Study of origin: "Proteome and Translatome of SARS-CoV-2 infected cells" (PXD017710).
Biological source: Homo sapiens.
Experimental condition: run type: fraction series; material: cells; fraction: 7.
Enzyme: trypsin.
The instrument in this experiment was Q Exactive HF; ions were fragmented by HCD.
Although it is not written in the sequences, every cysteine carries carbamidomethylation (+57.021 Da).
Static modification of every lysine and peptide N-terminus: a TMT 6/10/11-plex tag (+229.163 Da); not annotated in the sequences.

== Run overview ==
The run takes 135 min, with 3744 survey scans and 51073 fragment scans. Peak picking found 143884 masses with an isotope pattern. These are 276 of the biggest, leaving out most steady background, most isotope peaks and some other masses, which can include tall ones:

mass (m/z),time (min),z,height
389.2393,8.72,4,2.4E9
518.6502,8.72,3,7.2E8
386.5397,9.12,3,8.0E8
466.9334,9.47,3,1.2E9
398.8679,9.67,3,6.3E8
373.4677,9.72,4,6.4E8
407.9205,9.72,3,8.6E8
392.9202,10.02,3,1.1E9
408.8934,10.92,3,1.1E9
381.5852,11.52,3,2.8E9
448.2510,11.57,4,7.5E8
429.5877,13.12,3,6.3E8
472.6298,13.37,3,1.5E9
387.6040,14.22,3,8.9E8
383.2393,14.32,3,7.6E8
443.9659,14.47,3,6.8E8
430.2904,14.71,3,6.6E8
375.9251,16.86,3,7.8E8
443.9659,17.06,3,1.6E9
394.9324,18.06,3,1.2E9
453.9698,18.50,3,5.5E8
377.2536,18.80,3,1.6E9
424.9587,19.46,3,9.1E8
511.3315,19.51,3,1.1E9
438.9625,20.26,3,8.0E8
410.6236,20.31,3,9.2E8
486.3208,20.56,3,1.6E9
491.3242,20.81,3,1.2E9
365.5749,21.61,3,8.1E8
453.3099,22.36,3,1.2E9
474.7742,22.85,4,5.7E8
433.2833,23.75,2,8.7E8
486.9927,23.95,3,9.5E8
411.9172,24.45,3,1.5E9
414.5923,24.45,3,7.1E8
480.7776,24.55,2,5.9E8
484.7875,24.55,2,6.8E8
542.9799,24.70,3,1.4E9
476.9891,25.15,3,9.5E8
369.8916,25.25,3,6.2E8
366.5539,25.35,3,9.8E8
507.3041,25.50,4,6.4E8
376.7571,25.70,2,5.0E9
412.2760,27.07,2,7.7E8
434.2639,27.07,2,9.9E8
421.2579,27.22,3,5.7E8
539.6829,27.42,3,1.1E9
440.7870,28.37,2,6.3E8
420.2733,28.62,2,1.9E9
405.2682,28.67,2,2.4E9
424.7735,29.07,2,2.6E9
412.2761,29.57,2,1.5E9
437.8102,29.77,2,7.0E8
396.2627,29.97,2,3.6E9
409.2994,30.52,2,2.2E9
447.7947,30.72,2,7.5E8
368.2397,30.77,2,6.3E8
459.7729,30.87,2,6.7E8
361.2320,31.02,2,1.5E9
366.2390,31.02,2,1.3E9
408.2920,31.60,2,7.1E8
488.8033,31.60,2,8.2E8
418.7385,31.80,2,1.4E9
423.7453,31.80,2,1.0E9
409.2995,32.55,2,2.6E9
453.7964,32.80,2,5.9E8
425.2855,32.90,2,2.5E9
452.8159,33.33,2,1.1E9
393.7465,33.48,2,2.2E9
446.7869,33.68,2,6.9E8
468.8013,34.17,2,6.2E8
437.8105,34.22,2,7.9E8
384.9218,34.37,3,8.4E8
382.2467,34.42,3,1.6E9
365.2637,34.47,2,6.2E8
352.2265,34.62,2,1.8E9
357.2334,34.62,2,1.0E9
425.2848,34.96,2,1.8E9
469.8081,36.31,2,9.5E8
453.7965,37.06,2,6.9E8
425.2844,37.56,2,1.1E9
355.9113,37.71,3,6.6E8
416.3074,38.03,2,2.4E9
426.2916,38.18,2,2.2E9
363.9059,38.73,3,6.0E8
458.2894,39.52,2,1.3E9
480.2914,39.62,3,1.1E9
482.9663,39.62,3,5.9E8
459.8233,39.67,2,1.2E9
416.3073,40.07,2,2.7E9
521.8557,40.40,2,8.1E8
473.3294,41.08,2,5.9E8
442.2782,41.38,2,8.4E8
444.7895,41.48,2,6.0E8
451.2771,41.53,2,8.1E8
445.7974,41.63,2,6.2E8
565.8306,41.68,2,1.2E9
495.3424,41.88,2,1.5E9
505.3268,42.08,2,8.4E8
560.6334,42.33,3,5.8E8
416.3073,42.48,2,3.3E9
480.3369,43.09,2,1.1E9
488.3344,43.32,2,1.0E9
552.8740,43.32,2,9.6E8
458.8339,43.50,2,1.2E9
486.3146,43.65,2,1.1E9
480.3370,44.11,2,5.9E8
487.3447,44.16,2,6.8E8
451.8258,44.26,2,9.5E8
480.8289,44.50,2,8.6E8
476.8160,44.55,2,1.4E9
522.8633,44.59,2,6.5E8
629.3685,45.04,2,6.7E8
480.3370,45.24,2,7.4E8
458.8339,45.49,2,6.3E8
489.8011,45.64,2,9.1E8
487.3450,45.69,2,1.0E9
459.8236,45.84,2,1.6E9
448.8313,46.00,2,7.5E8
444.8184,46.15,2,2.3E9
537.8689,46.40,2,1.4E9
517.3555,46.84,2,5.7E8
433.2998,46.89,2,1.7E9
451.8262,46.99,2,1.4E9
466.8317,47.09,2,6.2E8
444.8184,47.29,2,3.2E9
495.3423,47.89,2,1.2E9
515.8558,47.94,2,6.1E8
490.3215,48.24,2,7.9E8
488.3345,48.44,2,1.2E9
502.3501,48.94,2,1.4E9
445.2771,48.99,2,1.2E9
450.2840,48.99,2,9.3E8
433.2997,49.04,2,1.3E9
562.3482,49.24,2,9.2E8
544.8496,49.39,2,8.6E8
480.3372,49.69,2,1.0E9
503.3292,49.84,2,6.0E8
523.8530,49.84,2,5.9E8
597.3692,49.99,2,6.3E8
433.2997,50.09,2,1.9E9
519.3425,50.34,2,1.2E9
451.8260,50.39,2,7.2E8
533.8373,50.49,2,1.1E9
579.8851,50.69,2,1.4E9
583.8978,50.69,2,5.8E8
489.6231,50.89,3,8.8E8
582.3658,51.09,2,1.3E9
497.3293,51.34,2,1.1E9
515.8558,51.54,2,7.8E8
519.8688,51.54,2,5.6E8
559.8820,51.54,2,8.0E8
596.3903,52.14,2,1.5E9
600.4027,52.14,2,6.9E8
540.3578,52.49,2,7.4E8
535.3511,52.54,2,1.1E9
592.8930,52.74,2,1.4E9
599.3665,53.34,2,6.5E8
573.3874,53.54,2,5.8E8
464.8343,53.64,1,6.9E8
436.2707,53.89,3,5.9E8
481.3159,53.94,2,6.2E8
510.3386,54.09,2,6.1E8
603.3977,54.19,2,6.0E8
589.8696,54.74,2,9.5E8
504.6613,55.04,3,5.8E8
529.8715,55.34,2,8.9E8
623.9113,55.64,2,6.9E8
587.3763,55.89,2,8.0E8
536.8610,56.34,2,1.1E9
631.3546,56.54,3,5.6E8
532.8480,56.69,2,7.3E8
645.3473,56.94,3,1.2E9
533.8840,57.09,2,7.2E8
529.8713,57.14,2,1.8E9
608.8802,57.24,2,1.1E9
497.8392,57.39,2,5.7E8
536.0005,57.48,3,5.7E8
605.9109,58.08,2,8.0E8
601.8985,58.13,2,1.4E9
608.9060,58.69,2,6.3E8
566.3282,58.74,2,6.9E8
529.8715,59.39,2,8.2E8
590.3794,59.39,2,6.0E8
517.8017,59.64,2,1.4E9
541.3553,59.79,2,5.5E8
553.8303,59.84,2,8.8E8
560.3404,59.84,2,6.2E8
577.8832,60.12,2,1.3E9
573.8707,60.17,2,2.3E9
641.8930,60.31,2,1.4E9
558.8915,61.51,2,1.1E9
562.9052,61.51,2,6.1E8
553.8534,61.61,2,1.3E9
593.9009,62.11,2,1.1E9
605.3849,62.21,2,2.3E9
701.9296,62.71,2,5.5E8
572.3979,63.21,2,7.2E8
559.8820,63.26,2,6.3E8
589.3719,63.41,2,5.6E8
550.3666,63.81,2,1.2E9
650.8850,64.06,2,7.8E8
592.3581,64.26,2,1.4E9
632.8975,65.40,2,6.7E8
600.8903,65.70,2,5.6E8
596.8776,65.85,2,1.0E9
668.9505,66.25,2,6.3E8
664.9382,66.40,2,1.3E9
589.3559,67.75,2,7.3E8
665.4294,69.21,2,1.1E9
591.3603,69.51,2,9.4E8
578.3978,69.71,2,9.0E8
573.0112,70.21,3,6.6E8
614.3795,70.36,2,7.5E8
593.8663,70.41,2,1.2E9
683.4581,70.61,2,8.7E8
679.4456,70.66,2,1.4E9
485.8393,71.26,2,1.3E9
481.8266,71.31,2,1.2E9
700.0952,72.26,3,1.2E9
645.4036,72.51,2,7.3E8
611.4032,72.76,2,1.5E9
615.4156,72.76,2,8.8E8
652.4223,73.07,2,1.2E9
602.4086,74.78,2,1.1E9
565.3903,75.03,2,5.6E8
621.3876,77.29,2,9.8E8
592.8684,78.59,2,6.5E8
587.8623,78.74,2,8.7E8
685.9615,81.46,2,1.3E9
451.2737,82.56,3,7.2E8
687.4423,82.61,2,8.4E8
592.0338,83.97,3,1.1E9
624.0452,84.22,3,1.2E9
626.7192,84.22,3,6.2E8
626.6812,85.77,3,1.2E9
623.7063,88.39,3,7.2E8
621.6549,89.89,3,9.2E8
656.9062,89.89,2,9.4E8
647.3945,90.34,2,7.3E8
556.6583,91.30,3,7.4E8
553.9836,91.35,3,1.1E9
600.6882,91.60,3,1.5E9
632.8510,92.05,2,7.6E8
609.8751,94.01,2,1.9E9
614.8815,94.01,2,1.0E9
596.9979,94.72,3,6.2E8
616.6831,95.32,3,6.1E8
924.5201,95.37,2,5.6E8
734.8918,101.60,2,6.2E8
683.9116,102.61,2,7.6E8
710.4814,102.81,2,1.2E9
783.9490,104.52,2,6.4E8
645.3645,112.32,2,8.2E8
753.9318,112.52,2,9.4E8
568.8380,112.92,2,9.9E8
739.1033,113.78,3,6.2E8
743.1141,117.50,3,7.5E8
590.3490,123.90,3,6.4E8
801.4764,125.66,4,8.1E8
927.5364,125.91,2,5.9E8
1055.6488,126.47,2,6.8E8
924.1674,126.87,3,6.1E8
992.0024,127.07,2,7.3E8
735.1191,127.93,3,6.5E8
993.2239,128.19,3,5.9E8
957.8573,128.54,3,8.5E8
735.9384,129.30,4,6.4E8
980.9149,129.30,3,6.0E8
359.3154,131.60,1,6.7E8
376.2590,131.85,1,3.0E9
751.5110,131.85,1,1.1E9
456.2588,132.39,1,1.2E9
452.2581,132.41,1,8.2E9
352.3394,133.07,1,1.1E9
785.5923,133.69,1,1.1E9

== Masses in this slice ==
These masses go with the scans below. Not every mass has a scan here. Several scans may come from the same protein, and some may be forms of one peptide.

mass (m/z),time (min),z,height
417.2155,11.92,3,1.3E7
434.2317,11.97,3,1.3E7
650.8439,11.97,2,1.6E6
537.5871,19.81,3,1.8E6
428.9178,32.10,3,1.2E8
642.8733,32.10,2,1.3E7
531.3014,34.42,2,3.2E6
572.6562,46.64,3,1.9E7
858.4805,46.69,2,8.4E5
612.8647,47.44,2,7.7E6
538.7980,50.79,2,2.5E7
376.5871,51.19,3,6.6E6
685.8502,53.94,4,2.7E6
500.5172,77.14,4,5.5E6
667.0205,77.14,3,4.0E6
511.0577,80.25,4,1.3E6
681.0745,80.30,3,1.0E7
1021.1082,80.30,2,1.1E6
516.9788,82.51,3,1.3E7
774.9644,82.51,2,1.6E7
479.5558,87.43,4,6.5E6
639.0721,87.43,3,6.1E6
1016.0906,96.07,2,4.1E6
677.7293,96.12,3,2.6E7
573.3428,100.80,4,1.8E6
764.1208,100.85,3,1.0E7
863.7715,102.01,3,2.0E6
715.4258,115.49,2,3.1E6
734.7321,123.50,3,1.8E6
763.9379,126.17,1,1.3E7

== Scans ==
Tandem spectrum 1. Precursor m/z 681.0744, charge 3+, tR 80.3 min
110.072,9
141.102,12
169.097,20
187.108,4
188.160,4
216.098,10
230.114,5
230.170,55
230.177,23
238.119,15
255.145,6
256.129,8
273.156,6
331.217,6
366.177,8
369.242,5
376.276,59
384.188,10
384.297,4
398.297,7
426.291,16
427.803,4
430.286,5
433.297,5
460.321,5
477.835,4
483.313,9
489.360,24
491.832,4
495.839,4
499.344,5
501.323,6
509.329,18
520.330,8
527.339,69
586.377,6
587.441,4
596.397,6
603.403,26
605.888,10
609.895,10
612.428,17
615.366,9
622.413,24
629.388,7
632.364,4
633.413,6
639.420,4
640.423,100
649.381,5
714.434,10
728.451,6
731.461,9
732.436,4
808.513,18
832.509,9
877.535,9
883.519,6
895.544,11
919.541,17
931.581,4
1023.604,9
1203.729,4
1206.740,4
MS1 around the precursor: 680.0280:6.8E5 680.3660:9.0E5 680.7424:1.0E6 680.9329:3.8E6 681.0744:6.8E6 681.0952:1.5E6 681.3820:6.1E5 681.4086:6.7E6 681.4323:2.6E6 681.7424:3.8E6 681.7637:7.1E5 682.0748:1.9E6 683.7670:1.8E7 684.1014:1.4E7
Best match: PVTIPASQVSTQNLK (confidence 0.99)
Protein: Cordon-bleu protein-like 1 (COBLL1, Q53SF7)
Annotation:
376.276	y(1)+
489.360	y(2)+
603.403	y(3)+
731.461	y(4)+
832.509	y(5)+
919.541	y(6)+
426.291	b(2)+
527.339	b(3)+
640.423	b(4)+
808.513	b(6)+
895.544	b(7)+
1023.604	b(8)+
586.377	y(3)-NH3+
714.434	y(4)-NH3+
509.329	b(3)-H2O+
622.413	b(4)-H2O+
877.535	b(7)-H2O+
398.297	a(2)+
499.344	a(3)+
612.428	a(4)+
141.102	int PA-CO
169.097	int PA
187.108	int VS
216.098	int SQ
230.114	int TQ
238.119	int PAS-H2O
256.129	int PAS
384.188	int PASQ
230.170	intact tag

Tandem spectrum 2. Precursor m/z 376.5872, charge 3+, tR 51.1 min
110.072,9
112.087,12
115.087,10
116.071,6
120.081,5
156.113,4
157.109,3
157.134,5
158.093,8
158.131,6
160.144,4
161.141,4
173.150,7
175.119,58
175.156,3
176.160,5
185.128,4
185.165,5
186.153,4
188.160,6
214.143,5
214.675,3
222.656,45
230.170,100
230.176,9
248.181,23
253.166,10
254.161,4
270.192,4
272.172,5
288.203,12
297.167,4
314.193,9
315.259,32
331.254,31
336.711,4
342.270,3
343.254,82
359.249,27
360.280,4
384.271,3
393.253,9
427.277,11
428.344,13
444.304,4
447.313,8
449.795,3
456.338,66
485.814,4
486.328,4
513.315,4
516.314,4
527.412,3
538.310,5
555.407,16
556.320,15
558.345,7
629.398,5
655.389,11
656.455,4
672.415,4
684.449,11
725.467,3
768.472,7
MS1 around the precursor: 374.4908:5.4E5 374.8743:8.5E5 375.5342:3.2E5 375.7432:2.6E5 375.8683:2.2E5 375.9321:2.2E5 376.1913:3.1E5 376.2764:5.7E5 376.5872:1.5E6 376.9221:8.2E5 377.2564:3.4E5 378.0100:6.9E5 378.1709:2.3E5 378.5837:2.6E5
Best match: LIVELRR (confidence 0.99)
Protein: Sigma non-opioid intracellular receptor 1 (SIGMAR1, Q99720)
Annotation:
175.119	y(1)+
444.304	y(3)+
222.656	y(3)++
672.415	y(5)+
336.711	y(5)++
393.253	y(6)++
343.254	b(1)+
456.338	b(2)+
555.407	b(3)+
684.449	b(4)+
157.109	y(1)-H2O+
158.093	y(1)-NH3+
314.193	y(2)-NH3+
427.277	y(3)-NH3+
214.143	y(3)-NH3++
556.320	y(4)-NH3+
655.389	y(5)-NH3+
768.472	y(6)-NH3+
315.259	a(1)+
428.344	a(2)+
527.412	a(3)+
656.455	a(4)+
270.192	int LR
112.087	R-NH3 immonium
230.170	intact tag

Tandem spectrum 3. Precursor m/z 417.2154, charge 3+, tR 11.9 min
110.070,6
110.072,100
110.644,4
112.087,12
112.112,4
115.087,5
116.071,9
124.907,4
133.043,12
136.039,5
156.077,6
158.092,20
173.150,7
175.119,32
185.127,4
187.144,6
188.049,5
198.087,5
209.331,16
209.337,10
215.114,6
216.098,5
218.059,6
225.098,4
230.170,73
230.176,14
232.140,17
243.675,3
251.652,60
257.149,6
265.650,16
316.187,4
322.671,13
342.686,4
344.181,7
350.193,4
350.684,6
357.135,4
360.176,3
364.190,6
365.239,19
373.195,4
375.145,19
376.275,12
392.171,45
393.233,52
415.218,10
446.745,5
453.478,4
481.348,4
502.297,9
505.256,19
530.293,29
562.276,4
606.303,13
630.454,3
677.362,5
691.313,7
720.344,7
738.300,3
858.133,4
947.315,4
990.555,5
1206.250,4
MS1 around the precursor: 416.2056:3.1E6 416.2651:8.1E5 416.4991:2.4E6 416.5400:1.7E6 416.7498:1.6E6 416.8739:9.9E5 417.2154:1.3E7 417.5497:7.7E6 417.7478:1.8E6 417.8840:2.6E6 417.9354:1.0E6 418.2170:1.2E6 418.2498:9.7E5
Best match: YHNTICGR (confidence 0.99)
Protein: Protein MEMO1 (MEMO1, Q9Y316)
Annotation:
175.119	y(1)+
232.140	y(2)+
392.171	y(3)+
505.256	y(4)+
606.303	y(5)+
720.344	y(6)+
393.233	b(1)+
530.293	b(2)+
265.650	b(2)++
322.671	b(3)++
373.195	b(4)++
158.092	y(1)-NH3+
215.114	y(2)-NH3+
375.145	y(3)-NH3+
364.190	b(4)-H2O++
365.239	a(1)+
502.297	a(2)+
198.087	int NT-H2O
216.098	int NT
218.059	int CG
110.072	H immonium
112.087	R-NH3 immonium
133.043	C(cam) immonium
230.170	intact tag

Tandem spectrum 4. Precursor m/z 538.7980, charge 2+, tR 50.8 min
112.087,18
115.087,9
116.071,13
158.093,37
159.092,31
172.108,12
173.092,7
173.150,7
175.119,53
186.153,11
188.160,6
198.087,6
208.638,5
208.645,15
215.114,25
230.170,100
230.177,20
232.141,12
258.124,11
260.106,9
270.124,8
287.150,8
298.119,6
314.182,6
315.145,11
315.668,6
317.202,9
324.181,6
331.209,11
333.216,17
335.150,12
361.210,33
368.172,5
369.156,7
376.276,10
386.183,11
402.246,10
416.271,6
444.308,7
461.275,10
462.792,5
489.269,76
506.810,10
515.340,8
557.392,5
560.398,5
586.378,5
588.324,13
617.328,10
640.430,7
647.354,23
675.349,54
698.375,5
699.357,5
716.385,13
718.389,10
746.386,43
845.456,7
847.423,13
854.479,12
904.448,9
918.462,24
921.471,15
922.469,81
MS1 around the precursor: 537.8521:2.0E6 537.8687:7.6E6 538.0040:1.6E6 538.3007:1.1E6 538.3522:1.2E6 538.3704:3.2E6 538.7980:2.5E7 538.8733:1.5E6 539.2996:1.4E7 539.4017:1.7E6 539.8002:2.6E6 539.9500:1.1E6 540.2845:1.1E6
Best match: MQWAVGR (confidence 0.99)
Protein: Sigma non-opioid intracellular receptor 1 (SIGMAR1, Q99720)
Annotation:
175.119	y(1)+
232.141	y(2)+
331.209	y(3)+
402.246	y(4)+
588.324	y(5)+
716.385	y(6)+
361.210	b(1)+
489.269	b(2)+
675.349	b(3)+
746.386	b(4)+
845.456	b(5)+
158.093	y(1)-NH3+
215.114	y(2)-NH3+
314.182	y(3)-NH3+
699.357	y(6)-NH3+
333.216	a(1)+
461.275	a(2)+
647.354	a(3)+
718.389	a(4)+
258.124	int WA
287.150	int QW-CO
315.145	int QW
386.183	int QWA
112.087	R-NH3 immonium
159.092	W immonium
230.170	intact tag

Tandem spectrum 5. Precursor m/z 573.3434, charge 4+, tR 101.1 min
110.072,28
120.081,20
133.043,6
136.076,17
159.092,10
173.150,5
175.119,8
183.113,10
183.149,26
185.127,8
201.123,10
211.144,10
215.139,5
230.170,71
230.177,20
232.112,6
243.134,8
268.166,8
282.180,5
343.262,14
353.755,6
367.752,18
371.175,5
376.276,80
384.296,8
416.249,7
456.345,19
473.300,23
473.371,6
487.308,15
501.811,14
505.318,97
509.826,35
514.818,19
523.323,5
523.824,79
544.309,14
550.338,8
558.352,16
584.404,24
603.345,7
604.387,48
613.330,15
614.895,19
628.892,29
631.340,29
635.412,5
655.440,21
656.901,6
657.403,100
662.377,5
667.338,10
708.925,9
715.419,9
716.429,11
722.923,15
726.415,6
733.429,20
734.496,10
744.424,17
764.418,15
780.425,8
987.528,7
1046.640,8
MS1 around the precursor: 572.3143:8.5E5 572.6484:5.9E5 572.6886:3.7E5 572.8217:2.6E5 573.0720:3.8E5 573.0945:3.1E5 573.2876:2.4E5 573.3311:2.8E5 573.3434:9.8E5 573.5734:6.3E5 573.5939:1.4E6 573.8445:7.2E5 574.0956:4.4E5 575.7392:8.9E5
Best match: FKPNTPIGMLEVEK (confidence 0.99)
Protein: Cordon-bleu protein-like 1 (COBLL1, Q53SF7)
Annotation:
376.276	y(1)+
505.318	y(2)+
604.387	y(3)+
733.429	y(4)+
734.496	b(2)+
367.752	b(2)++
473.300	b(4)++
1046.640	b(5)+
523.824	b(5)++
628.892	b(7)++
657.403	b(8)++
722.923	b(9)++
487.308	y(2)-H2O+
715.419	y(4)-H2O+
514.818	b(5)-H2O++
183.149	int PI-CO
211.144	int PI
215.139	int LE-CO
243.134	int LE
268.166	int PIG
120.081	F immonium
230.170	intact tag

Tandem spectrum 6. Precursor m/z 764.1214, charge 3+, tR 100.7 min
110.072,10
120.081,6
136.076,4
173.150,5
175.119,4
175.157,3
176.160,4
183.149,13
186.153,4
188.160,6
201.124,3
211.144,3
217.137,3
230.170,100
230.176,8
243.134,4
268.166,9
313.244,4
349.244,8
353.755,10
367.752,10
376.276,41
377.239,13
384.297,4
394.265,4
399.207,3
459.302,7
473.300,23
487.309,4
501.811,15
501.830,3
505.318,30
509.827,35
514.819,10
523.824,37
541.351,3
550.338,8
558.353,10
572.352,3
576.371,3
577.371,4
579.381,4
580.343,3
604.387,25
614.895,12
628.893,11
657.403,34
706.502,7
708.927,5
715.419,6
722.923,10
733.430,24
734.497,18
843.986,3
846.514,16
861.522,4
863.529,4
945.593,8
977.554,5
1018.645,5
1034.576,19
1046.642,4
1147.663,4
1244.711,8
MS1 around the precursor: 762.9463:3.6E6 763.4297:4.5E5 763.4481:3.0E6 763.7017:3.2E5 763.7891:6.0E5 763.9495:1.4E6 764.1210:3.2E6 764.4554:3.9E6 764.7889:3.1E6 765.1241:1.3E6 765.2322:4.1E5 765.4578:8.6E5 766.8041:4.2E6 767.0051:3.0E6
The same neutral mass as scan 5, in a different charge state and at about the same time. Recurring here: that scan's b(5)++, b(7)++, b(8)++, b(9)++, y(1)+, y(2)+, y(3)+ and y(4)+.
Best match: FKPNTPIGMLEVEK (confidence 0.99)
Protein: Cordon-bleu protein-like 1 (COBLL1, Q53SF7)
Annotation:
376.276	y(1)+
505.318	y(2)+
604.387	y(3)+
733.430	y(4)+
846.514	y(5)+
977.554	y(6)+
1034.576	y(7)+
1147.663	y(8)+
1244.711	y(9)+
377.239	b(1)+
734.497	b(2)+
367.752	b(2)++
945.593	b(4)+
473.300	b(4)++
1046.642	b(5)+
523.824	b(5)++
572.352	b(6)++
628.893	b(7)++
657.403	b(8)++
722.923	b(9)++
843.986	b(11)++
487.309	y(2)-H2O+
715.419	y(4)-H2O+
514.819	b(5)-H2O++
349.244	a(1)+
706.502	a(2)+
1018.645	a(5)+
183.149	int PI-CO
211.144	int PI
243.134	int LE
268.166	int PIG
399.207	int PIGM
120.081	F immonium
230.170	intact tag

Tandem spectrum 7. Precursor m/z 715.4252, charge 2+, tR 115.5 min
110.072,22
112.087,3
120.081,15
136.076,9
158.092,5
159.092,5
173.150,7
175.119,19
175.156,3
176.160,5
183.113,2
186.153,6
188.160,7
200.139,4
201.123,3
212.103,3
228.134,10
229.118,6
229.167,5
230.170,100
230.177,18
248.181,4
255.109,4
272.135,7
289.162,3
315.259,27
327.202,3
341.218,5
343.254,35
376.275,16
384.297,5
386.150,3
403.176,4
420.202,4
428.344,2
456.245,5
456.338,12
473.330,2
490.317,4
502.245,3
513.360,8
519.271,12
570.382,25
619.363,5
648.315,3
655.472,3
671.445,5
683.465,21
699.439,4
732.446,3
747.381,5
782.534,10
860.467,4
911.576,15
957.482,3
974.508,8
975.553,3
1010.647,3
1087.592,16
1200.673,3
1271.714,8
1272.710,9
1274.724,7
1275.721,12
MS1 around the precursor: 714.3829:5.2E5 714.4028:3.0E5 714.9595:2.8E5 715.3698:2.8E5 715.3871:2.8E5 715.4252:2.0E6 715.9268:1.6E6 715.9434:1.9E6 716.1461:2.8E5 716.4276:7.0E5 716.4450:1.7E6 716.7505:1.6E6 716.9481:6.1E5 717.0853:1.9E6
Best match: IINIVEVMNR (confidence 0.99)
Protein: Autophagy-related protein 101 (ATG101, Q9BSB4)
Annotation:
175.119	y(1)+
289.162	y(2)+
420.202	y(3)+
519.271	y(4)+
648.315	y(5)+
747.381	y(6)+
860.467	y(7)+
974.508	y(8)+
1087.592	y(9)+
343.254	b(1)+
456.338	b(2)+
570.382	b(3)+
683.465	b(4)+
782.534	b(5)+
911.576	b(6)+
1010.647	b(7)+
158.092	y(1)-NH3+
272.135	y(2)-NH3+
403.176	y(3)-NH3+
502.245	y(4)-NH3+
957.482	y(8)-NH3+
315.259	a(1)+
428.344	a(2)+
655.472	a(4)+
200.139	int IN-CO
201.123	int VE-CO
228.134	int IN
229.118	int VE
327.202	int NIV
341.218	int INI
456.245	int NIVE
112.087	R-NH3 immonium
230.170	intact tag

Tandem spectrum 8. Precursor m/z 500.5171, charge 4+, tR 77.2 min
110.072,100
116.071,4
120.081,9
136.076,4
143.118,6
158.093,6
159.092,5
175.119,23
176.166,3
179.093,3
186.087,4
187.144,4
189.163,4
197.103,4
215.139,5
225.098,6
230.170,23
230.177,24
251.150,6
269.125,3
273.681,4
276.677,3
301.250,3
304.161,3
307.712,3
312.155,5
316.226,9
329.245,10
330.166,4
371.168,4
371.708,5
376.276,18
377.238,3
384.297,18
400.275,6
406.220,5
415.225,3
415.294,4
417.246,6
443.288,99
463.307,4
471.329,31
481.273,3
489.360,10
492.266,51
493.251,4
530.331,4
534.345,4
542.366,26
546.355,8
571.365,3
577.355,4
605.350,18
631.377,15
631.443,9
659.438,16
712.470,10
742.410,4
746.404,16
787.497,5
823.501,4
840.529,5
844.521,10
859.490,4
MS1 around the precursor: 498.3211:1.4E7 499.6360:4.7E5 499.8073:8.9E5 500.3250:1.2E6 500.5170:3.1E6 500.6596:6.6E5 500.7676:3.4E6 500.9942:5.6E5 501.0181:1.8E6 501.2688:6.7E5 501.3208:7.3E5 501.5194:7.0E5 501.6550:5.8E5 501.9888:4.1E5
Best match: FDLHSSSHIDTLLER (confidence 0.99)
Protein: Serine/threonine-protein phosphatase 6 regulatory subunit 3 (PPP6R3, Q5H9R7)
Annotation:
175.119	y(1)+
304.161	y(2)+
417.246	y(3)+
530.331	y(4)+
631.377	y(5)+
746.404	y(6)+
859.490	y(7)+
377.238	b(1)+
492.266	b(2)+
605.350	b(3)+
742.410	b(4)+
371.708	b(4)++
415.225	b(5)++
158.093	y(1)-NH3+
406.220	b(5)-H2O++
493.251	b(7)-H2O++
577.355	a(3)+
312.155	int IDT-H2O
330.166	int IDT
110.072	H immonium
120.081	F immonium
230.170	intact tag

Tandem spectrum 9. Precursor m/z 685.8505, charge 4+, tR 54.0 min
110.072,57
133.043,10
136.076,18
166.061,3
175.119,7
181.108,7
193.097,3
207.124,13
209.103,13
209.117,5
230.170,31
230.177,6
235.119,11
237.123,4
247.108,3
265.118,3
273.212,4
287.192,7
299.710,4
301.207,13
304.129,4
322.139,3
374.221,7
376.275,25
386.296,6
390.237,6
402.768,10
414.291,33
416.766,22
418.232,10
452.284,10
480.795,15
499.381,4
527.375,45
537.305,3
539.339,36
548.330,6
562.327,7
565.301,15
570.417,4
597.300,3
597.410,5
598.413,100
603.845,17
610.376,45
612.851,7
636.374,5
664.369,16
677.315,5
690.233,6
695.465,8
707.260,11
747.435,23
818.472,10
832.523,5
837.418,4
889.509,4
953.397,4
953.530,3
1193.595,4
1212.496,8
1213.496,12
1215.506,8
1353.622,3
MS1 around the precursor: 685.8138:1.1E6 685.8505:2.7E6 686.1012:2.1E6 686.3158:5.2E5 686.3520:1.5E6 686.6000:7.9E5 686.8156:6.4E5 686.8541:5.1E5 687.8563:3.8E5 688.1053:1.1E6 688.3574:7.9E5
Best match: AIIAPHAGYTYCGSCAAHAYK (confidence 0.99)
Protein: Protein MEMO1 (MEMO1, Q9Y316)
Annotation:
376.275	y(1)+
539.339	y(2)+
610.376	y(3)+
747.435	y(4)+
374.221	y(4)++
818.472	y(5)+
889.509	y(6)+
1193.595	y(9)+
597.300	y(9)++
1353.622	y(10)+
677.315	y(10)++
301.207	b(1)+
414.291	b(2)+
527.375	b(3)+
598.413	b(4)+
695.465	b(5)+
832.523	b(6)+
416.766	b(6)++
452.284	b(7)++
480.795	b(8)++
562.327	b(9)++
612.851	b(10)++
603.845	b(10)-H2O++
837.418	b(14)-H2O++
273.212	a(1)+
386.296	a(2)+
499.381	a(3)+
570.417	a(4)+
181.108	int HA-CO
207.124	int PH-CO
209.103	int HA
235.119	int PH
237.123	int YT-CO
247.108	int YT-H2O
265.118	int YT
304.129	int GYT-H2O
322.139	int GYT
110.072	H immonium
133.043	C(cam) immonium
136.076	Y immonium
230.170	intact tag

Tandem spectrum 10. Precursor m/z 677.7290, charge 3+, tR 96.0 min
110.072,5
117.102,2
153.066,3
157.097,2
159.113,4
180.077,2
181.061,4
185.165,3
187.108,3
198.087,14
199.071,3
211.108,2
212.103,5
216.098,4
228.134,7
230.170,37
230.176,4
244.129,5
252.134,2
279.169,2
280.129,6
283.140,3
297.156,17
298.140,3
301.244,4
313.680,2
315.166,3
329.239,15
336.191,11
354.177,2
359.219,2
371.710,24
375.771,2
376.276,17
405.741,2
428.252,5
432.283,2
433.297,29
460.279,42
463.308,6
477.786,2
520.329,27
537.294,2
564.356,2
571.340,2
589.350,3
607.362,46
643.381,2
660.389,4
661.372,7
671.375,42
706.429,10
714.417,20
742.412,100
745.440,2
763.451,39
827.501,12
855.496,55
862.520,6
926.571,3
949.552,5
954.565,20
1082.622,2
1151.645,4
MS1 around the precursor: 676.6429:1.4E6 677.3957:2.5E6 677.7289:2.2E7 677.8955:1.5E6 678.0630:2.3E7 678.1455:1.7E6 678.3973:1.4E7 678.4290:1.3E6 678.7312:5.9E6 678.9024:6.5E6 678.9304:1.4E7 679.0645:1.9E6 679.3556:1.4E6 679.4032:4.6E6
Best match: VMPNAIVQSVGVSSGK (confidence 0.99)
Protein: Apoptosis-inducing factor 1, mitochondrial (AIFM1, O95831)
Annotation:
376.276	y(1)+
433.297	y(2)+
520.329	y(3)+
607.362	y(4)+
706.429	y(5)+
763.451	y(6)+
862.520	y(7)+
949.552	y(8)+
329.239	b(1)+
460.279	b(2)+
671.375	b(4)+
742.412	b(5)+
855.496	b(6)+
954.565	b(7)+
1082.622	b(8)+
589.350	y(4)-H2O+
745.440	y(6)-H2O+
1151.645	b(9)-H2O+
301.244	a(1)+
432.283	a(2)+
643.381	a(4)+
714.417	a(5)+
827.501	a(6)+
926.571	a(7)+
157.097	int VG
159.113	int SV-CO
187.108	int SV
198.087	int QS-H2O
212.103	int PN
216.098	int QS
228.134	int VQ
244.129	int SVG
283.140	int PNA
297.156	int VQS-H2O
315.166	int VQS
428.252	int IVQS
230.170	intact tag

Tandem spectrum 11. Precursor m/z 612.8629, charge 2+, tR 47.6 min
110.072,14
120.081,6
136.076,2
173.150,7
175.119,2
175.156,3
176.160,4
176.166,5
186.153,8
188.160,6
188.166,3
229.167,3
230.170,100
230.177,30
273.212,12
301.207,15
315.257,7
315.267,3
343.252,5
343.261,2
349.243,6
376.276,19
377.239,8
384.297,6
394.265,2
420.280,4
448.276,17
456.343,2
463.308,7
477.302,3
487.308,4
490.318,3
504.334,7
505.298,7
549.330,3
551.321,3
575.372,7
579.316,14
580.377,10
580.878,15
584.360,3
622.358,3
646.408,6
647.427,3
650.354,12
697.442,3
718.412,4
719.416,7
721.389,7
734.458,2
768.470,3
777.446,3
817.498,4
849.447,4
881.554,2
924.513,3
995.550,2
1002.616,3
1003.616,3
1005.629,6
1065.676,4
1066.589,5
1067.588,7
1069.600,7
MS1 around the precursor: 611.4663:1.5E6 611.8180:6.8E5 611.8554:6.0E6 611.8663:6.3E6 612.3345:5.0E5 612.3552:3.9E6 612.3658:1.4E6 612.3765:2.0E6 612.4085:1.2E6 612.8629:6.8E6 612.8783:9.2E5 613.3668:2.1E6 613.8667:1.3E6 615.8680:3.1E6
Best match: AFMAAQK (confidence 0.99)
Protein: Epithelial splicing regulatory protein 1 (ESRP1, Q6NXG1)
Annotation:
376.276	y(1)+
504.334	y(2)+
575.372	y(3)+
646.408	y(4)+
777.446	y(5)+
924.513	y(6)+
301.207	b(1)+
448.276	b(2)+
579.316	b(3)+
650.354	b(4)+
721.389	b(5)+
849.447	b(6)+
487.308	y(2)-NH3+
273.212	a(1)+
420.280	a(2)+
551.321	a(3)+
622.358	a(4)+
120.081	F immonium
230.170	intact tag

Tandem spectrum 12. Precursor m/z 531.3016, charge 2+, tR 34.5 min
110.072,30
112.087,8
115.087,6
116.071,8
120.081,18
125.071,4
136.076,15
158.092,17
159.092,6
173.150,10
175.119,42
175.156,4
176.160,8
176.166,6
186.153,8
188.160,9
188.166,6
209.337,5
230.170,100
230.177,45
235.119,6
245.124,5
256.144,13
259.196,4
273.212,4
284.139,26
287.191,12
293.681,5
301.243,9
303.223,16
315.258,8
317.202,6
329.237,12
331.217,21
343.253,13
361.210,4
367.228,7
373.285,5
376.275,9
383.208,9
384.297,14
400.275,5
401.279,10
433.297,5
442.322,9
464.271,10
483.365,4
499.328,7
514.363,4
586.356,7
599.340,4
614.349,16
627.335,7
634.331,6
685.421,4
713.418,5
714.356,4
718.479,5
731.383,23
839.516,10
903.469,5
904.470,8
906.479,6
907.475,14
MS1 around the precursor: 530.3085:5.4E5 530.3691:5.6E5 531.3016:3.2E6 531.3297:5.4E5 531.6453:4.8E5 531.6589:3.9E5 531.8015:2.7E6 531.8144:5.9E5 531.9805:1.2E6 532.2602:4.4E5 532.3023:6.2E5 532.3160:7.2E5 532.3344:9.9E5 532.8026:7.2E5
Best match: TPWVSSR (confidence 0.98)
Protein: Hereditary hemochromatosis protein (HFE, Q30201)
Annotation:
175.119	y(1)+
634.331	y(5)+
731.383	y(6)+
331.217	b(1)+
614.349	b(3)+
713.418	b(4)+
158.092	y(1)-NH3+
245.124	y(2)-NH3+
714.356	y(6)-NH3+
303.223	a(1)+
400.275	a(2)+
586.356	a(3)+
685.421	a(4)+
383.208	int PWV
112.087	R-NH3 immonium
159.092	W immonium
230.170	intact tag

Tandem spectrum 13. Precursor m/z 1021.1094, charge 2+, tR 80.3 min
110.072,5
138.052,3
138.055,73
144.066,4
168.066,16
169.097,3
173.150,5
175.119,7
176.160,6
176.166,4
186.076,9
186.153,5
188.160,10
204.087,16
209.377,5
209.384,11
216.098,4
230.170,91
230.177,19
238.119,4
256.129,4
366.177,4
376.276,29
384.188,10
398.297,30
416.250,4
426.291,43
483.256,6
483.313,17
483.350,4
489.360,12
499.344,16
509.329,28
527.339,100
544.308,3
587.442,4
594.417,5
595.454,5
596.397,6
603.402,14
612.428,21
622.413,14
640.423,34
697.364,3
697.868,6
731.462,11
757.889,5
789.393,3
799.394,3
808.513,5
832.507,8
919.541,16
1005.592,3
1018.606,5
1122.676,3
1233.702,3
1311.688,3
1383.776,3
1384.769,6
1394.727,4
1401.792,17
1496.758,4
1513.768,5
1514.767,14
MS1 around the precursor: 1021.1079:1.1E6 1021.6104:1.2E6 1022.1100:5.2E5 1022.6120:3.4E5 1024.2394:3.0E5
Same neutral mass as scan 1, in a different charge state and at about the same time. Recurring here: that scan's b(4)+, b(6)+, y(1)+, y(2)+, y(3)+, y(4)+, y(5)+ and y(6)+.
Best match: PVTIPASQVSTQNLK (confidence 0.99)
Protein: Cordon-bleu protein-like 1 (COBLL1, Q53SF7)
Annotation:
376.276	y(1)+
489.360	y(2)+
603.402	y(3)+
731.462	y(4)+
832.507	y(5)+
919.541	y(6)+
1018.606	y(7)+
1233.702	y(9)+
1401.792	y(11)+
426.291	b(2)+
527.339	b(3)+
640.423	b(4)+
808.513	b(6)+
1122.676	b(9)+
1383.776	y(11)-H2O+
1384.769	y(11)-NH3+
509.329	b(3)-H2O+
622.413	b(4)-H2O+
1005.592	b(8)-H2O+
398.297	a(2)+
499.344	a(3)+
612.428	a(4)+
169.097	int PA
216.098	int SQ
238.119	int PAS-H2O
256.129	int PAS
384.188	int PASQ
483.256	int PASQV
230.170	intact tag

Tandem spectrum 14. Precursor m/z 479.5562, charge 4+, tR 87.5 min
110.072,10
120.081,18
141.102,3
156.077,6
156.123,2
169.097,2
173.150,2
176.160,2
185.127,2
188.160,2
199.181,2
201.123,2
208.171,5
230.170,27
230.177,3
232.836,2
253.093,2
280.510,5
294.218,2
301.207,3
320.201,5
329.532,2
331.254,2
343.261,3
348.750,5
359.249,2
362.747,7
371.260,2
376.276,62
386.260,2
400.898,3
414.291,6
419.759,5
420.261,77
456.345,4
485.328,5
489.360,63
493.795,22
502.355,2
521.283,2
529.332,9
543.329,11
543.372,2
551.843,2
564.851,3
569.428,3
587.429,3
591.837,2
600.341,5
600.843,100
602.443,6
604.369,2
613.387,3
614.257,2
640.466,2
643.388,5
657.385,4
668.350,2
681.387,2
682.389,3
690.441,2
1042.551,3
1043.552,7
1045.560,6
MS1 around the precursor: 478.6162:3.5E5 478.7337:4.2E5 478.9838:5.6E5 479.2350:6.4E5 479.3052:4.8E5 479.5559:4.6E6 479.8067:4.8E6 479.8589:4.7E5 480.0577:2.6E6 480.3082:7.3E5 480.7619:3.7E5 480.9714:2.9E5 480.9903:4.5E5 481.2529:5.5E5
Best match: KHDFVDLIIK (confidence 0.99)
Protein: Serine/threonine-protein phosphatase 6 regulatory subunit 3 (PPP6R3, Q5H9R7)
Annotation:
376.276	y(1)+
489.360	y(2)+
602.443	y(3)+
587.429	b(1)+
294.218	b(1)++
362.747	b(2)++
420.261	b(3)++
280.510	b(3)+++
493.795	b(4)++
329.532	b(4)+++
543.329	b(5)++
600.843	b(6)++
400.898	b(6)+++
657.385	b(7)++
359.249	y(1)-NH3+
591.837	b(6)-H2O++
253.093	int HD
110.072	H immonium
120.081	F immonium
230.170	intact tag

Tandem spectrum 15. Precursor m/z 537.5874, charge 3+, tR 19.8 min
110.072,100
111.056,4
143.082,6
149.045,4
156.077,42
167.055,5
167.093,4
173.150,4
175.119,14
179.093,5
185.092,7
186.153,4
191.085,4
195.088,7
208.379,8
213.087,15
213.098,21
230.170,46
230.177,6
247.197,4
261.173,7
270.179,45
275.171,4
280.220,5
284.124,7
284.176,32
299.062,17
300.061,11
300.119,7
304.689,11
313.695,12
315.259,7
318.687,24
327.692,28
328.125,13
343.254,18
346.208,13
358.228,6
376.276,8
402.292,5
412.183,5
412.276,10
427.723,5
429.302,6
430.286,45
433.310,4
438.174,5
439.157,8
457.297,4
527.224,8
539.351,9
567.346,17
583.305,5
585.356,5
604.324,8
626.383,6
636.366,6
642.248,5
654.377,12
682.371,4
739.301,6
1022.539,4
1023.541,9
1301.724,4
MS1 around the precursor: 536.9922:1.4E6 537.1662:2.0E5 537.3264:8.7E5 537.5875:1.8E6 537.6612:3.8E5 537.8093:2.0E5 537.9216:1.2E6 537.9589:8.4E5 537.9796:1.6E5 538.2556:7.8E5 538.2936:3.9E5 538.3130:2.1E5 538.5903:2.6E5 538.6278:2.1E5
Best match: LSHSMSPDAQDGH (confidence 0.99)
Protein: Cordon-bleu protein-like 1 (COBLL1, Q53SF7)
Annotation:
156.077	y(1)+
213.098	y(2)+
328.125	y(3)+
527.224	y(5)+
642.248	y(6)+
739.301	y(7)+
343.254	b(1)+
430.286	b(2)+
567.346	b(3)+
284.176	b(3)++
654.377	b(4)+
327.692	b(4)++
195.088	y(2)-H2O+
438.174	y(4)-H2O+
439.157	y(4)-NH3+
412.276	b(2)-H2O+
275.171	b(3)-H2O++
636.366	b(4)-H2O+
318.687	b(4)-H2O++
427.723	b(6)-H2O++
315.259	a(1)+
402.292	a(2)+
539.351	a(3)+
626.383	a(4)+
185.092	int SP
213.087	int PD
284.124	int PDA
300.119	int SPD
412.183	int PDAQ
110.072	H immonium
230.170	intact tag

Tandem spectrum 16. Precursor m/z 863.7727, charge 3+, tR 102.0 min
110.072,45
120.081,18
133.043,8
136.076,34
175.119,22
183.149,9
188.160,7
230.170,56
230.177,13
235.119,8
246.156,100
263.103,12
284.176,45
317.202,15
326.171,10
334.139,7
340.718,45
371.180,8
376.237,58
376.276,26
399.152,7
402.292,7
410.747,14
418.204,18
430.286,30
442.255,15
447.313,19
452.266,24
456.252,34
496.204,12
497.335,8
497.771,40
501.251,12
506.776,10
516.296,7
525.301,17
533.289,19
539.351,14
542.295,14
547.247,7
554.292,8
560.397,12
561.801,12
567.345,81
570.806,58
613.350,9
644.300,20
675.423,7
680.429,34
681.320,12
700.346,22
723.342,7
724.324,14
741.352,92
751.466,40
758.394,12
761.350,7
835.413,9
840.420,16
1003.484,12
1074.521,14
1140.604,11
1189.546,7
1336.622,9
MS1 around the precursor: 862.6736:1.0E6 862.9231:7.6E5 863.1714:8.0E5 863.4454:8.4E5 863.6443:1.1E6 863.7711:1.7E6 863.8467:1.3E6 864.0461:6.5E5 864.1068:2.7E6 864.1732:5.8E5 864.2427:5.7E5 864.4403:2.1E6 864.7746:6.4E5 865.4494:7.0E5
Best match: SIHLACTAGIFDAYVPPEGDAR (confidence 0.99)
Protein: Large ribosomal subunit protein mL45 (MRPL45, Q9BRJ2)
Annotation:
175.119	y(1)+
246.156	y(2)+
418.204	y(4)+
547.247	y(5)+
644.300	y(6)+
741.352	y(7)+
371.180	y(7)++
840.420	y(8)+
1003.484	y(9)+
1074.521	y(10)+
1189.546	y(11)+
1336.622	y(12)+
317.202	b(1)+
430.286	b(2)+
567.345	b(3)+
284.176	b(3)++
680.429	b(4)+
340.718	b(4)++
751.466	b(5)+
376.237	b(5)++
456.252	b(6)++
506.776	b(7)++
542.295	b(8)++
1140.604	b(9)+
570.806	b(9)++
758.394	b(12)++
723.342	y(7)-H2O+
724.324	y(7)-NH3+
497.771	b(7)-H2O++
533.289	b(8)-H2O++
561.801	b(9)-H2O++
402.292	a(2)+
539.351	a(3)+
263.103	int FD
334.139	int FDA
399.152	int PEGD
496.204	int PPEGD
110.072	H immonium
120.081	F immonium
133.043	C(cam) immonium
136.076	Y immonium
230.170	intact tag

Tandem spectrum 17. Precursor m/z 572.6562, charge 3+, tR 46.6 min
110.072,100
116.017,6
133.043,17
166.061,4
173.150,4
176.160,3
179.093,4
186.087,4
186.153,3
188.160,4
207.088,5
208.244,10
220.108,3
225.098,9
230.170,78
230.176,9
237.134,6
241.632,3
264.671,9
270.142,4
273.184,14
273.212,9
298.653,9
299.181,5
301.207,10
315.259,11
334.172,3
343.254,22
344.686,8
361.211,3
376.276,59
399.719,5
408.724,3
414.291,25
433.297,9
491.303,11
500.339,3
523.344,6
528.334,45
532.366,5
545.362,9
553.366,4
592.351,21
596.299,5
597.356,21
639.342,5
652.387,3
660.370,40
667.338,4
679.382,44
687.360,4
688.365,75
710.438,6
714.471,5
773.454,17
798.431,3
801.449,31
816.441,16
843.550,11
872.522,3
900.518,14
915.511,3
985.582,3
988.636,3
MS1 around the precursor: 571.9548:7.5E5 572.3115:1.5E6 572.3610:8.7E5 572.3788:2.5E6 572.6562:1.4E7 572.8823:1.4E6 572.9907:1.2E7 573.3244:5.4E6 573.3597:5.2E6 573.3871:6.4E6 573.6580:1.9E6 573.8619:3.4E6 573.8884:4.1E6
Best match: IANCIVHSTDK (confidence 0.99)
Protein: Serine/threonine-protein phosphatase 6 regulatory subunit 3 (PPP6R3, Q5H9R7)
Annotation:
376.276	y(1)+
491.303	y(2)+
592.351	y(3)+
679.382	y(4)+
816.441	y(5)+
408.724	y(5)++
915.511	y(6)+
687.360	y(10)++
343.254	b(1)+
414.291	b(2)+
528.334	b(3)+
688.365	b(4)+
801.449	b(5)+
900.518	b(6)+
798.431	y(5)-H2O+
399.719	y(5)-H2O++
315.259	a(1)+
500.339	a(3)+
660.370	a(4)+
773.454	a(5)+
872.522	a(6)+
186.087	int AN
207.088	int HS-H2O
225.098	int HS
237.134	int VH
110.072	H immonium
133.043	C(cam) immonium
230.170	intact tag

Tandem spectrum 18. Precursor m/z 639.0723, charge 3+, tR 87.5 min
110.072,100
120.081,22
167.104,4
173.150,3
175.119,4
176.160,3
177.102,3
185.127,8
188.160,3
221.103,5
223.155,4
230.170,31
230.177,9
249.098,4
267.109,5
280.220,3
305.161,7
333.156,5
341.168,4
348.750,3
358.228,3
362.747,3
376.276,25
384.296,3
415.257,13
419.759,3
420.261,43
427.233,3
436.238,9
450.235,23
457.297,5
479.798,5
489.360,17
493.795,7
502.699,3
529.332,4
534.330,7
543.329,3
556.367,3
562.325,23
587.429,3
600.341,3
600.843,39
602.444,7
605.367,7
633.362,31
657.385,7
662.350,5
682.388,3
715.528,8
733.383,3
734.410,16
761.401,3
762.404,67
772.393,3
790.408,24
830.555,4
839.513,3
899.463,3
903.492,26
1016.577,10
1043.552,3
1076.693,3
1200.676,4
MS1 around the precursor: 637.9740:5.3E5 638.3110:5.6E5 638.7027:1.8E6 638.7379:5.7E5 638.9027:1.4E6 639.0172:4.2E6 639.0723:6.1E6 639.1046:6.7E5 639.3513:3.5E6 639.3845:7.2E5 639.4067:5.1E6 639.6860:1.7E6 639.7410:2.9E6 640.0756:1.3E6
The same neutral mass as scan 14, in a different charge state and at about the same time. The peaks in common include that scan's b(3)++, b(4)++, b(5)++, b(6)++, b(7)++, y(1)+, y(2)+ and y(3)+.
Best match: KHDFVDLIIK (confidence 0.99)
Protein: Serine/threonine-protein phosphatase 6 regulatory subunit 3 (PPP6R3, Q5H9R7)
Annotation:
376.276	y(1)+
489.360	y(2)+
602.444	y(3)+
715.528	y(4)+
830.555	y(5)+
1076.693	y(7)+
587.429	b(1)+
362.747	b(2)++
839.513	b(3)+
420.261	b(3)++
493.795	b(4)++
543.329	b(5)++
1200.676	b(6)+
600.843	b(6)++
657.385	b(7)++
110.072	H immonium
120.081	F immonium
230.170	intact tag

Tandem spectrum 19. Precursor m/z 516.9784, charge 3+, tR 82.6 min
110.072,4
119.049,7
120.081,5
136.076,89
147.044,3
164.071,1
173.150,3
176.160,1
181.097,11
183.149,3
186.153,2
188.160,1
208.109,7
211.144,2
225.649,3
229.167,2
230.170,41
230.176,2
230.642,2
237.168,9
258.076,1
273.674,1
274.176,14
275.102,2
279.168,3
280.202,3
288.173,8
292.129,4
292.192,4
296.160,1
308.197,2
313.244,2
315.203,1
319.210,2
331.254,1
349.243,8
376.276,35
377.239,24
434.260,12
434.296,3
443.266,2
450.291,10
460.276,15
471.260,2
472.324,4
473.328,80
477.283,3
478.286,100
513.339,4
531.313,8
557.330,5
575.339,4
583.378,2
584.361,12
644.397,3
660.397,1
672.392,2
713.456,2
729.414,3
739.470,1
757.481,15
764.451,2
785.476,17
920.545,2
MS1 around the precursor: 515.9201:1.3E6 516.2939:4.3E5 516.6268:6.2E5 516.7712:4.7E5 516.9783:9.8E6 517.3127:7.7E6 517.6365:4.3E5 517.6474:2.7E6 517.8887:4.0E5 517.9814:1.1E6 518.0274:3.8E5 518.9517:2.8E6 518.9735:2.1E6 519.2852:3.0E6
Best match: FTPPIYQPK (confidence 0.99)
Protein: Large ribosomal subunit protein mL45 (MRPL45, Q9BRJ2)
Annotation:
376.276	y(1)+
473.328	y(2)+
237.168	y(2)++
764.451	y(4)+
377.239	b(1)+
478.286	b(2)+
575.339	b(3)+
672.392	b(4)+
785.476	b(5)+
583.378	y(3)-H2O+
584.361	y(3)-NH3+
460.276	b(2)-H2O+
557.330	b(3)-H2O+
349.243	a(1)+
450.291	a(2)+
644.397	a(4)+
757.481	a(5)+
183.149	int PI-CO
211.144	int PI
292.129	int YQ
296.160	int TPP
308.197	int PPI
471.260	int PPIY
120.081	F immonium
136.076	Y immonium
230.170	intact tag

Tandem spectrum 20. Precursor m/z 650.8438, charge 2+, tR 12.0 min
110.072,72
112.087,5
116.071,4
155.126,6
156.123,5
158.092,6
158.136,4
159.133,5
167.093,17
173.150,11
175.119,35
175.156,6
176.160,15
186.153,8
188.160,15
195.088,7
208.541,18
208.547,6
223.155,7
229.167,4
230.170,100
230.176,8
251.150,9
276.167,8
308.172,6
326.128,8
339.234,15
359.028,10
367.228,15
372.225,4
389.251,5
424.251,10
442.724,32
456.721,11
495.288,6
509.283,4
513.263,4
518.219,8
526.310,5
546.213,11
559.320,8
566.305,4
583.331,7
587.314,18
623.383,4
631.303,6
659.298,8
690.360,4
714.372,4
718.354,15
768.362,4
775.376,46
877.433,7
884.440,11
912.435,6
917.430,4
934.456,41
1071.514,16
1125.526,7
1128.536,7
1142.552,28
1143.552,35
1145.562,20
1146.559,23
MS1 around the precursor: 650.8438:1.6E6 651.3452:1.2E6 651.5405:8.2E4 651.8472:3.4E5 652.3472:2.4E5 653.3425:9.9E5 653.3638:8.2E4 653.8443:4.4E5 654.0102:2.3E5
Best match: HGYMGHLTR (confidence 0.99)
Protein: Serine/threonine-protein phosphatase 6 regulatory subunit 3 (PPP6R3, Q5H9R7)
Annotation:
175.119	y(1)+
276.167	y(2)+
389.251	y(3)+
526.310	y(4)+
583.331	y(5)+
714.372	y(6)+
877.433	y(7)+
934.456	y(8)+
367.228	b(1)+
424.251	b(2)+
587.314	b(3)+
718.354	b(4)+
775.376	b(5)+
912.435	b(6)+
456.721	b(6)++
513.263	b(7)++
158.092	y(1)-NH3+
372.225	y(3)-NH3+
509.283	y(4)-NH3+
566.305	y(5)-NH3+
917.430	y(8)-NH3+
339.234	a(1)+
559.320	a(3)+
690.360	a(4)+
884.440	a(6)+
167.093	int GH-CO
195.088	int GH
223.155	int HL-CO
251.150	int HL
308.172	int GHL
326.128	int MGH
110.072	H immonium
112.087	R-NH3 immonium
230.170	intact tag

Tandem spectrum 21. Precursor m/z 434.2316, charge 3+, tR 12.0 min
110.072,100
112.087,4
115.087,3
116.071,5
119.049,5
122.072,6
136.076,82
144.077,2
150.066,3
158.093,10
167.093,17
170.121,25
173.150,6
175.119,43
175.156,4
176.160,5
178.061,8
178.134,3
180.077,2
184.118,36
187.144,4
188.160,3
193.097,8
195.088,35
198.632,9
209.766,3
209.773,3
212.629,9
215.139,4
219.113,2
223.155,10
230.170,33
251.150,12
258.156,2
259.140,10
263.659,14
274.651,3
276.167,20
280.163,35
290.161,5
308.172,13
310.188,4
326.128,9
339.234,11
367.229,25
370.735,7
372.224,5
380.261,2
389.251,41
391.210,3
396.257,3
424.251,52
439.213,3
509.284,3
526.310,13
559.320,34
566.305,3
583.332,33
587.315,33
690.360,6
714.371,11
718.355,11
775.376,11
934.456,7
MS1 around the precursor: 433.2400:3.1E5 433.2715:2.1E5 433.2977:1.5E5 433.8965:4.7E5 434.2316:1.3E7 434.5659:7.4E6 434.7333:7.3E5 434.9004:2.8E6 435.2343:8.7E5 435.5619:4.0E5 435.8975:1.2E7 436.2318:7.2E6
Same neutral mass as scan 20, in a different charge state and at about the same time. Shared peaks include scan 20's b(5)+, y(1)+, y(2)+, y(3)+, y(4)+, y(5)+, y(6)+ and y(8)+.
Best match: HGYMGHLTR (confidence 0.99)
Protein: Serine/threonine-protein phosphatase 6 regulatory subunit 3 (PPP6R3, Q5H9R7)
Annotation:
175.119	y(1)+
276.167	y(2)+
389.251	y(3)+
526.310	y(4)+
263.659	y(4)++
583.332	y(5)+
714.371	y(6)+
934.456	y(8)+
367.229	b(1)+
184.118	b(1)++
424.251	b(2)+
212.629	b(2)++
587.315	b(3)+
718.355	b(4)+
775.376	b(5)+
158.093	y(1)-NH3+
258.156	y(2)-H2O+
259.140	y(2)-NH3+
372.224	y(3)-NH3+
509.284	y(4)-NH3+
566.305	y(5)-NH3+
339.234	a(1)+
396.257	a(2)+
559.320	a(3)+
690.360	a(4)+
167.093	int GH-CO
187.144	int LT-CO
195.088	int GH
215.139	int LT
223.155	int HL-CO
251.150	int HL
308.172	int GHL
326.128	int MGH
439.213	int MGHL
110.072	H immonium
112.087	R-NH3 immonium
136.076	Y immonium
230.170	intact tag

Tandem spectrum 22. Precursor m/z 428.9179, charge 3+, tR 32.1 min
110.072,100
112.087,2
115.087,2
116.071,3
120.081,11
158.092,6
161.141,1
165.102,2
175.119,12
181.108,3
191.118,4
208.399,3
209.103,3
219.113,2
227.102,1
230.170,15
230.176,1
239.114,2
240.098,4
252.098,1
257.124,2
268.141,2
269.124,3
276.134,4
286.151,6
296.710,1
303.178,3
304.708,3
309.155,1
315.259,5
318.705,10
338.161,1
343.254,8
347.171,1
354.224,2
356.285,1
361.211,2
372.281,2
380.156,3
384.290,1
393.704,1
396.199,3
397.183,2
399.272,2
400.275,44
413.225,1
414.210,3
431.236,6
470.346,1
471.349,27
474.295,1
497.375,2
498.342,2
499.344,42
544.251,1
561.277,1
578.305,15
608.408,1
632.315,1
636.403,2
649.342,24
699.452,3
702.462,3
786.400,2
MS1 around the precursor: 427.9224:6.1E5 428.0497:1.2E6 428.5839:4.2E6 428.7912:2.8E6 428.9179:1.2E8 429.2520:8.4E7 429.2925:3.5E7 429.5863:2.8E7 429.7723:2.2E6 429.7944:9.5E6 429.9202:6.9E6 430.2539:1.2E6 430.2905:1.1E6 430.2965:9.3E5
Best match: IGVHAFQQR (confidence 0.99)
Protein: Ubiquitin-like protein ISG15 (ISG15, P05161)
Annotation:
175.119	y(1)+
303.178	y(2)+
431.236	y(3)+
578.305	y(4)+
649.342	y(5)+
786.400	y(6)+
393.704	y(6)++
343.254	b(1)+
400.275	b(2)+
499.344	b(3)+
636.403	b(4)+
318.705	b(4)++
354.224	b(5)++
158.092	y(1)-NH3+
286.151	y(2)-NH3+
413.225	y(3)-H2O+
414.210	y(3)-NH3+
561.277	y(4)-NH3+
632.315	y(5)-NH3+
315.259	a(1)+
372.281	a(2)+
471.349	a(3)+
608.408	a(4)+
181.108	int HA-CO
191.118	int AF-CO
209.103	int HA
219.113	int AF
257.124	int QQ
276.134	int FQ
347.171	int AFQ
110.072	H immonium
112.087	R-NH3 immonium
120.081	F immonium
230.170	intact tag

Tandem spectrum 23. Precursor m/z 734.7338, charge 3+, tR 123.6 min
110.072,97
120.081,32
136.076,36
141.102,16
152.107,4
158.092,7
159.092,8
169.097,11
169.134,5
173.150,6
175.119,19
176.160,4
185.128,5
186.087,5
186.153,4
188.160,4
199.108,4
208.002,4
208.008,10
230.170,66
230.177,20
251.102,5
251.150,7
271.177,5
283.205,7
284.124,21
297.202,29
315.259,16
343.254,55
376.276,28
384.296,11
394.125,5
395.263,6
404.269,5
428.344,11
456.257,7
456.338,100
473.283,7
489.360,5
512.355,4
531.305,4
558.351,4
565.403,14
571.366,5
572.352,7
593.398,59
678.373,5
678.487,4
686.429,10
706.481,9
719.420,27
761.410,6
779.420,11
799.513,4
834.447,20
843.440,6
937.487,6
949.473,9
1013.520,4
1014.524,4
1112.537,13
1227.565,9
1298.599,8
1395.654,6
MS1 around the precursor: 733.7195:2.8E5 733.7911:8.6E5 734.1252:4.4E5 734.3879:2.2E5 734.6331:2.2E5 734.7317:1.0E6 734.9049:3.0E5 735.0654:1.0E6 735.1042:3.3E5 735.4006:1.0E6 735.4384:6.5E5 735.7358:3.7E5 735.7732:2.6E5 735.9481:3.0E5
Best match: LIHLTPADYDDFVNAIR (confidence 0.99)
Protein: Zinc finger SWIM domain-containing protein 8 (ZSWIM8, A7E2V4)
Annotation:
175.119	y(1)+
473.283	y(4)+
572.352	y(5)+
719.420	y(6)+
834.447	y(7)+
949.473	y(8)+
1112.537	y(9)+
1227.565	y(10)+
1298.599	y(11)+
1395.654	y(12)+
343.254	b(1)+
456.338	b(2)+
593.398	b(3)+
297.202	b(3)++
706.481	b(4)+
404.269	b(5)++
158.092	y(1)-NH3+
271.177	y(2)-NH3+
456.257	y(4)-NH3+
395.263	b(5)-H2O++
315.259	a(1)+
428.344	a(2)+
565.403	a(3)+
678.487	a(4)+
141.102	int PA-CO
169.097	int PA
185.128	int AI
186.087	int NA
199.108	int TP
251.150	int IH
284.124	int PAD
394.125	int DYD
110.072	H immonium
120.081	F immonium
136.076	Y immonium
230.170	intact tag

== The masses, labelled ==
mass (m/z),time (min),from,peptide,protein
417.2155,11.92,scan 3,YHNTICGR,MEMO1
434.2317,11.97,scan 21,HGYMGHLTR,PPP6R3
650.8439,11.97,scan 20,HGYMGHLTR,PPP6R3
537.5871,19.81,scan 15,LSHSMSPDAQDGH,COBLL1
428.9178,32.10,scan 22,IGVHAFQQR,ISG15
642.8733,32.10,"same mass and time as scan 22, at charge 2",IGVHAFQQR,ISG15
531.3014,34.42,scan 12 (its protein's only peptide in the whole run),TPWVSSR,HFE (rests on one peptide)
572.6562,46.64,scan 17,IANCIVHSTDK,PPP6R3
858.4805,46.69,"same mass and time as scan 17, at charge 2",IANCIVHSTDK,PPP6R3
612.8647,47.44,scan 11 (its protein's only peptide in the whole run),AFMAAQK,ESRP1 (rests on one peptide)
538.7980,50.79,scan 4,MQWAVGR,SIGMAR1
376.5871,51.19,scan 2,LIVELRR,SIGMAR1
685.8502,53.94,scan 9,AIIAPHAGYTYCGSCAAHAYK,MEMO1
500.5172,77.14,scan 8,FDLHSSSHIDTLLER,PPP6R3
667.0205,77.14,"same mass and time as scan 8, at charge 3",FDLHSSSHIDTLLER,PPP6R3
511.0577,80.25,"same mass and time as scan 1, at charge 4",PVTIPASQVSTQNLK,COBLL1
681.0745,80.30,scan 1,PVTIPASQVSTQNLK,COBLL1
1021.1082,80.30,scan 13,PVTIPASQVSTQNLK,COBLL1
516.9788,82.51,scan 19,FTPPIYQPK,MRPL45
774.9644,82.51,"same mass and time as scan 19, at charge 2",FTPPIYQPK,MRPL45
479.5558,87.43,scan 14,KHDFVDLIIK,PPP6R3
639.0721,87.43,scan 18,KHDFVDLIIK,PPP6R3
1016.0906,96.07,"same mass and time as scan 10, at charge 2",VMPNAIVQSVGVSSGK,AIFM1
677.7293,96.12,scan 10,VMPNAIVQSVGVSSGK,AIFM1
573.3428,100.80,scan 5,FKPNTPIGMLEVEK,COBLL1
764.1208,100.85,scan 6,FKPNTPIGMLEVEK,COBLL1
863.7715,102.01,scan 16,SIHLACTAGIFDAYVPPEGDAR,MRPL45
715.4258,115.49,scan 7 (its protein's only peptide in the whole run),IINIVEVMNR,ATG101 (rests on one peptide)
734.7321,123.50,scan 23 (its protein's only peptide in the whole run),LIHLTPADYDDFVNAIR,ZSWIM8 (rests on one peptide)
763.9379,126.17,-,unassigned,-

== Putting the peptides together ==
- Scans 1, 5, 6, 13 and 15: 3 peptides of Cordon-bleu protein-like 1 (COBLL1, Q53SF7). These scans cover residues 112-125, 955-969 and 1116-1128 of its 1128 residues.
- Scans 2 and 4: 2 peptides of Sigma non-opioid intracellular receptor 1 (SIGMAR1, Q99720). These scans cover residues 1-7 and 61-67 of its 223 residues.
- Scans 3 and 9: 2 peptides of Protein MEMO1 (MEMO1, Q9Y316). These scans cover residues 44-64 and 239-246 of its 297 residues.
- Scans 8, 14, 17, 18, 20 and 21: 4 peptides of Serine/threonine-protein phosphatase 6 regulatory subunit 3 (PPP6R3, Q5H9R7). These scans cover residues 5-19, 146-155 and 455-474 of its 873 residues.
- Scans 16 and 19: 2 peptides of Large ribosomal subunit protein mL45 (MRPL45, Q9BRJ2). These scans cover residues 41-49 and 75-96 of its 306 residues.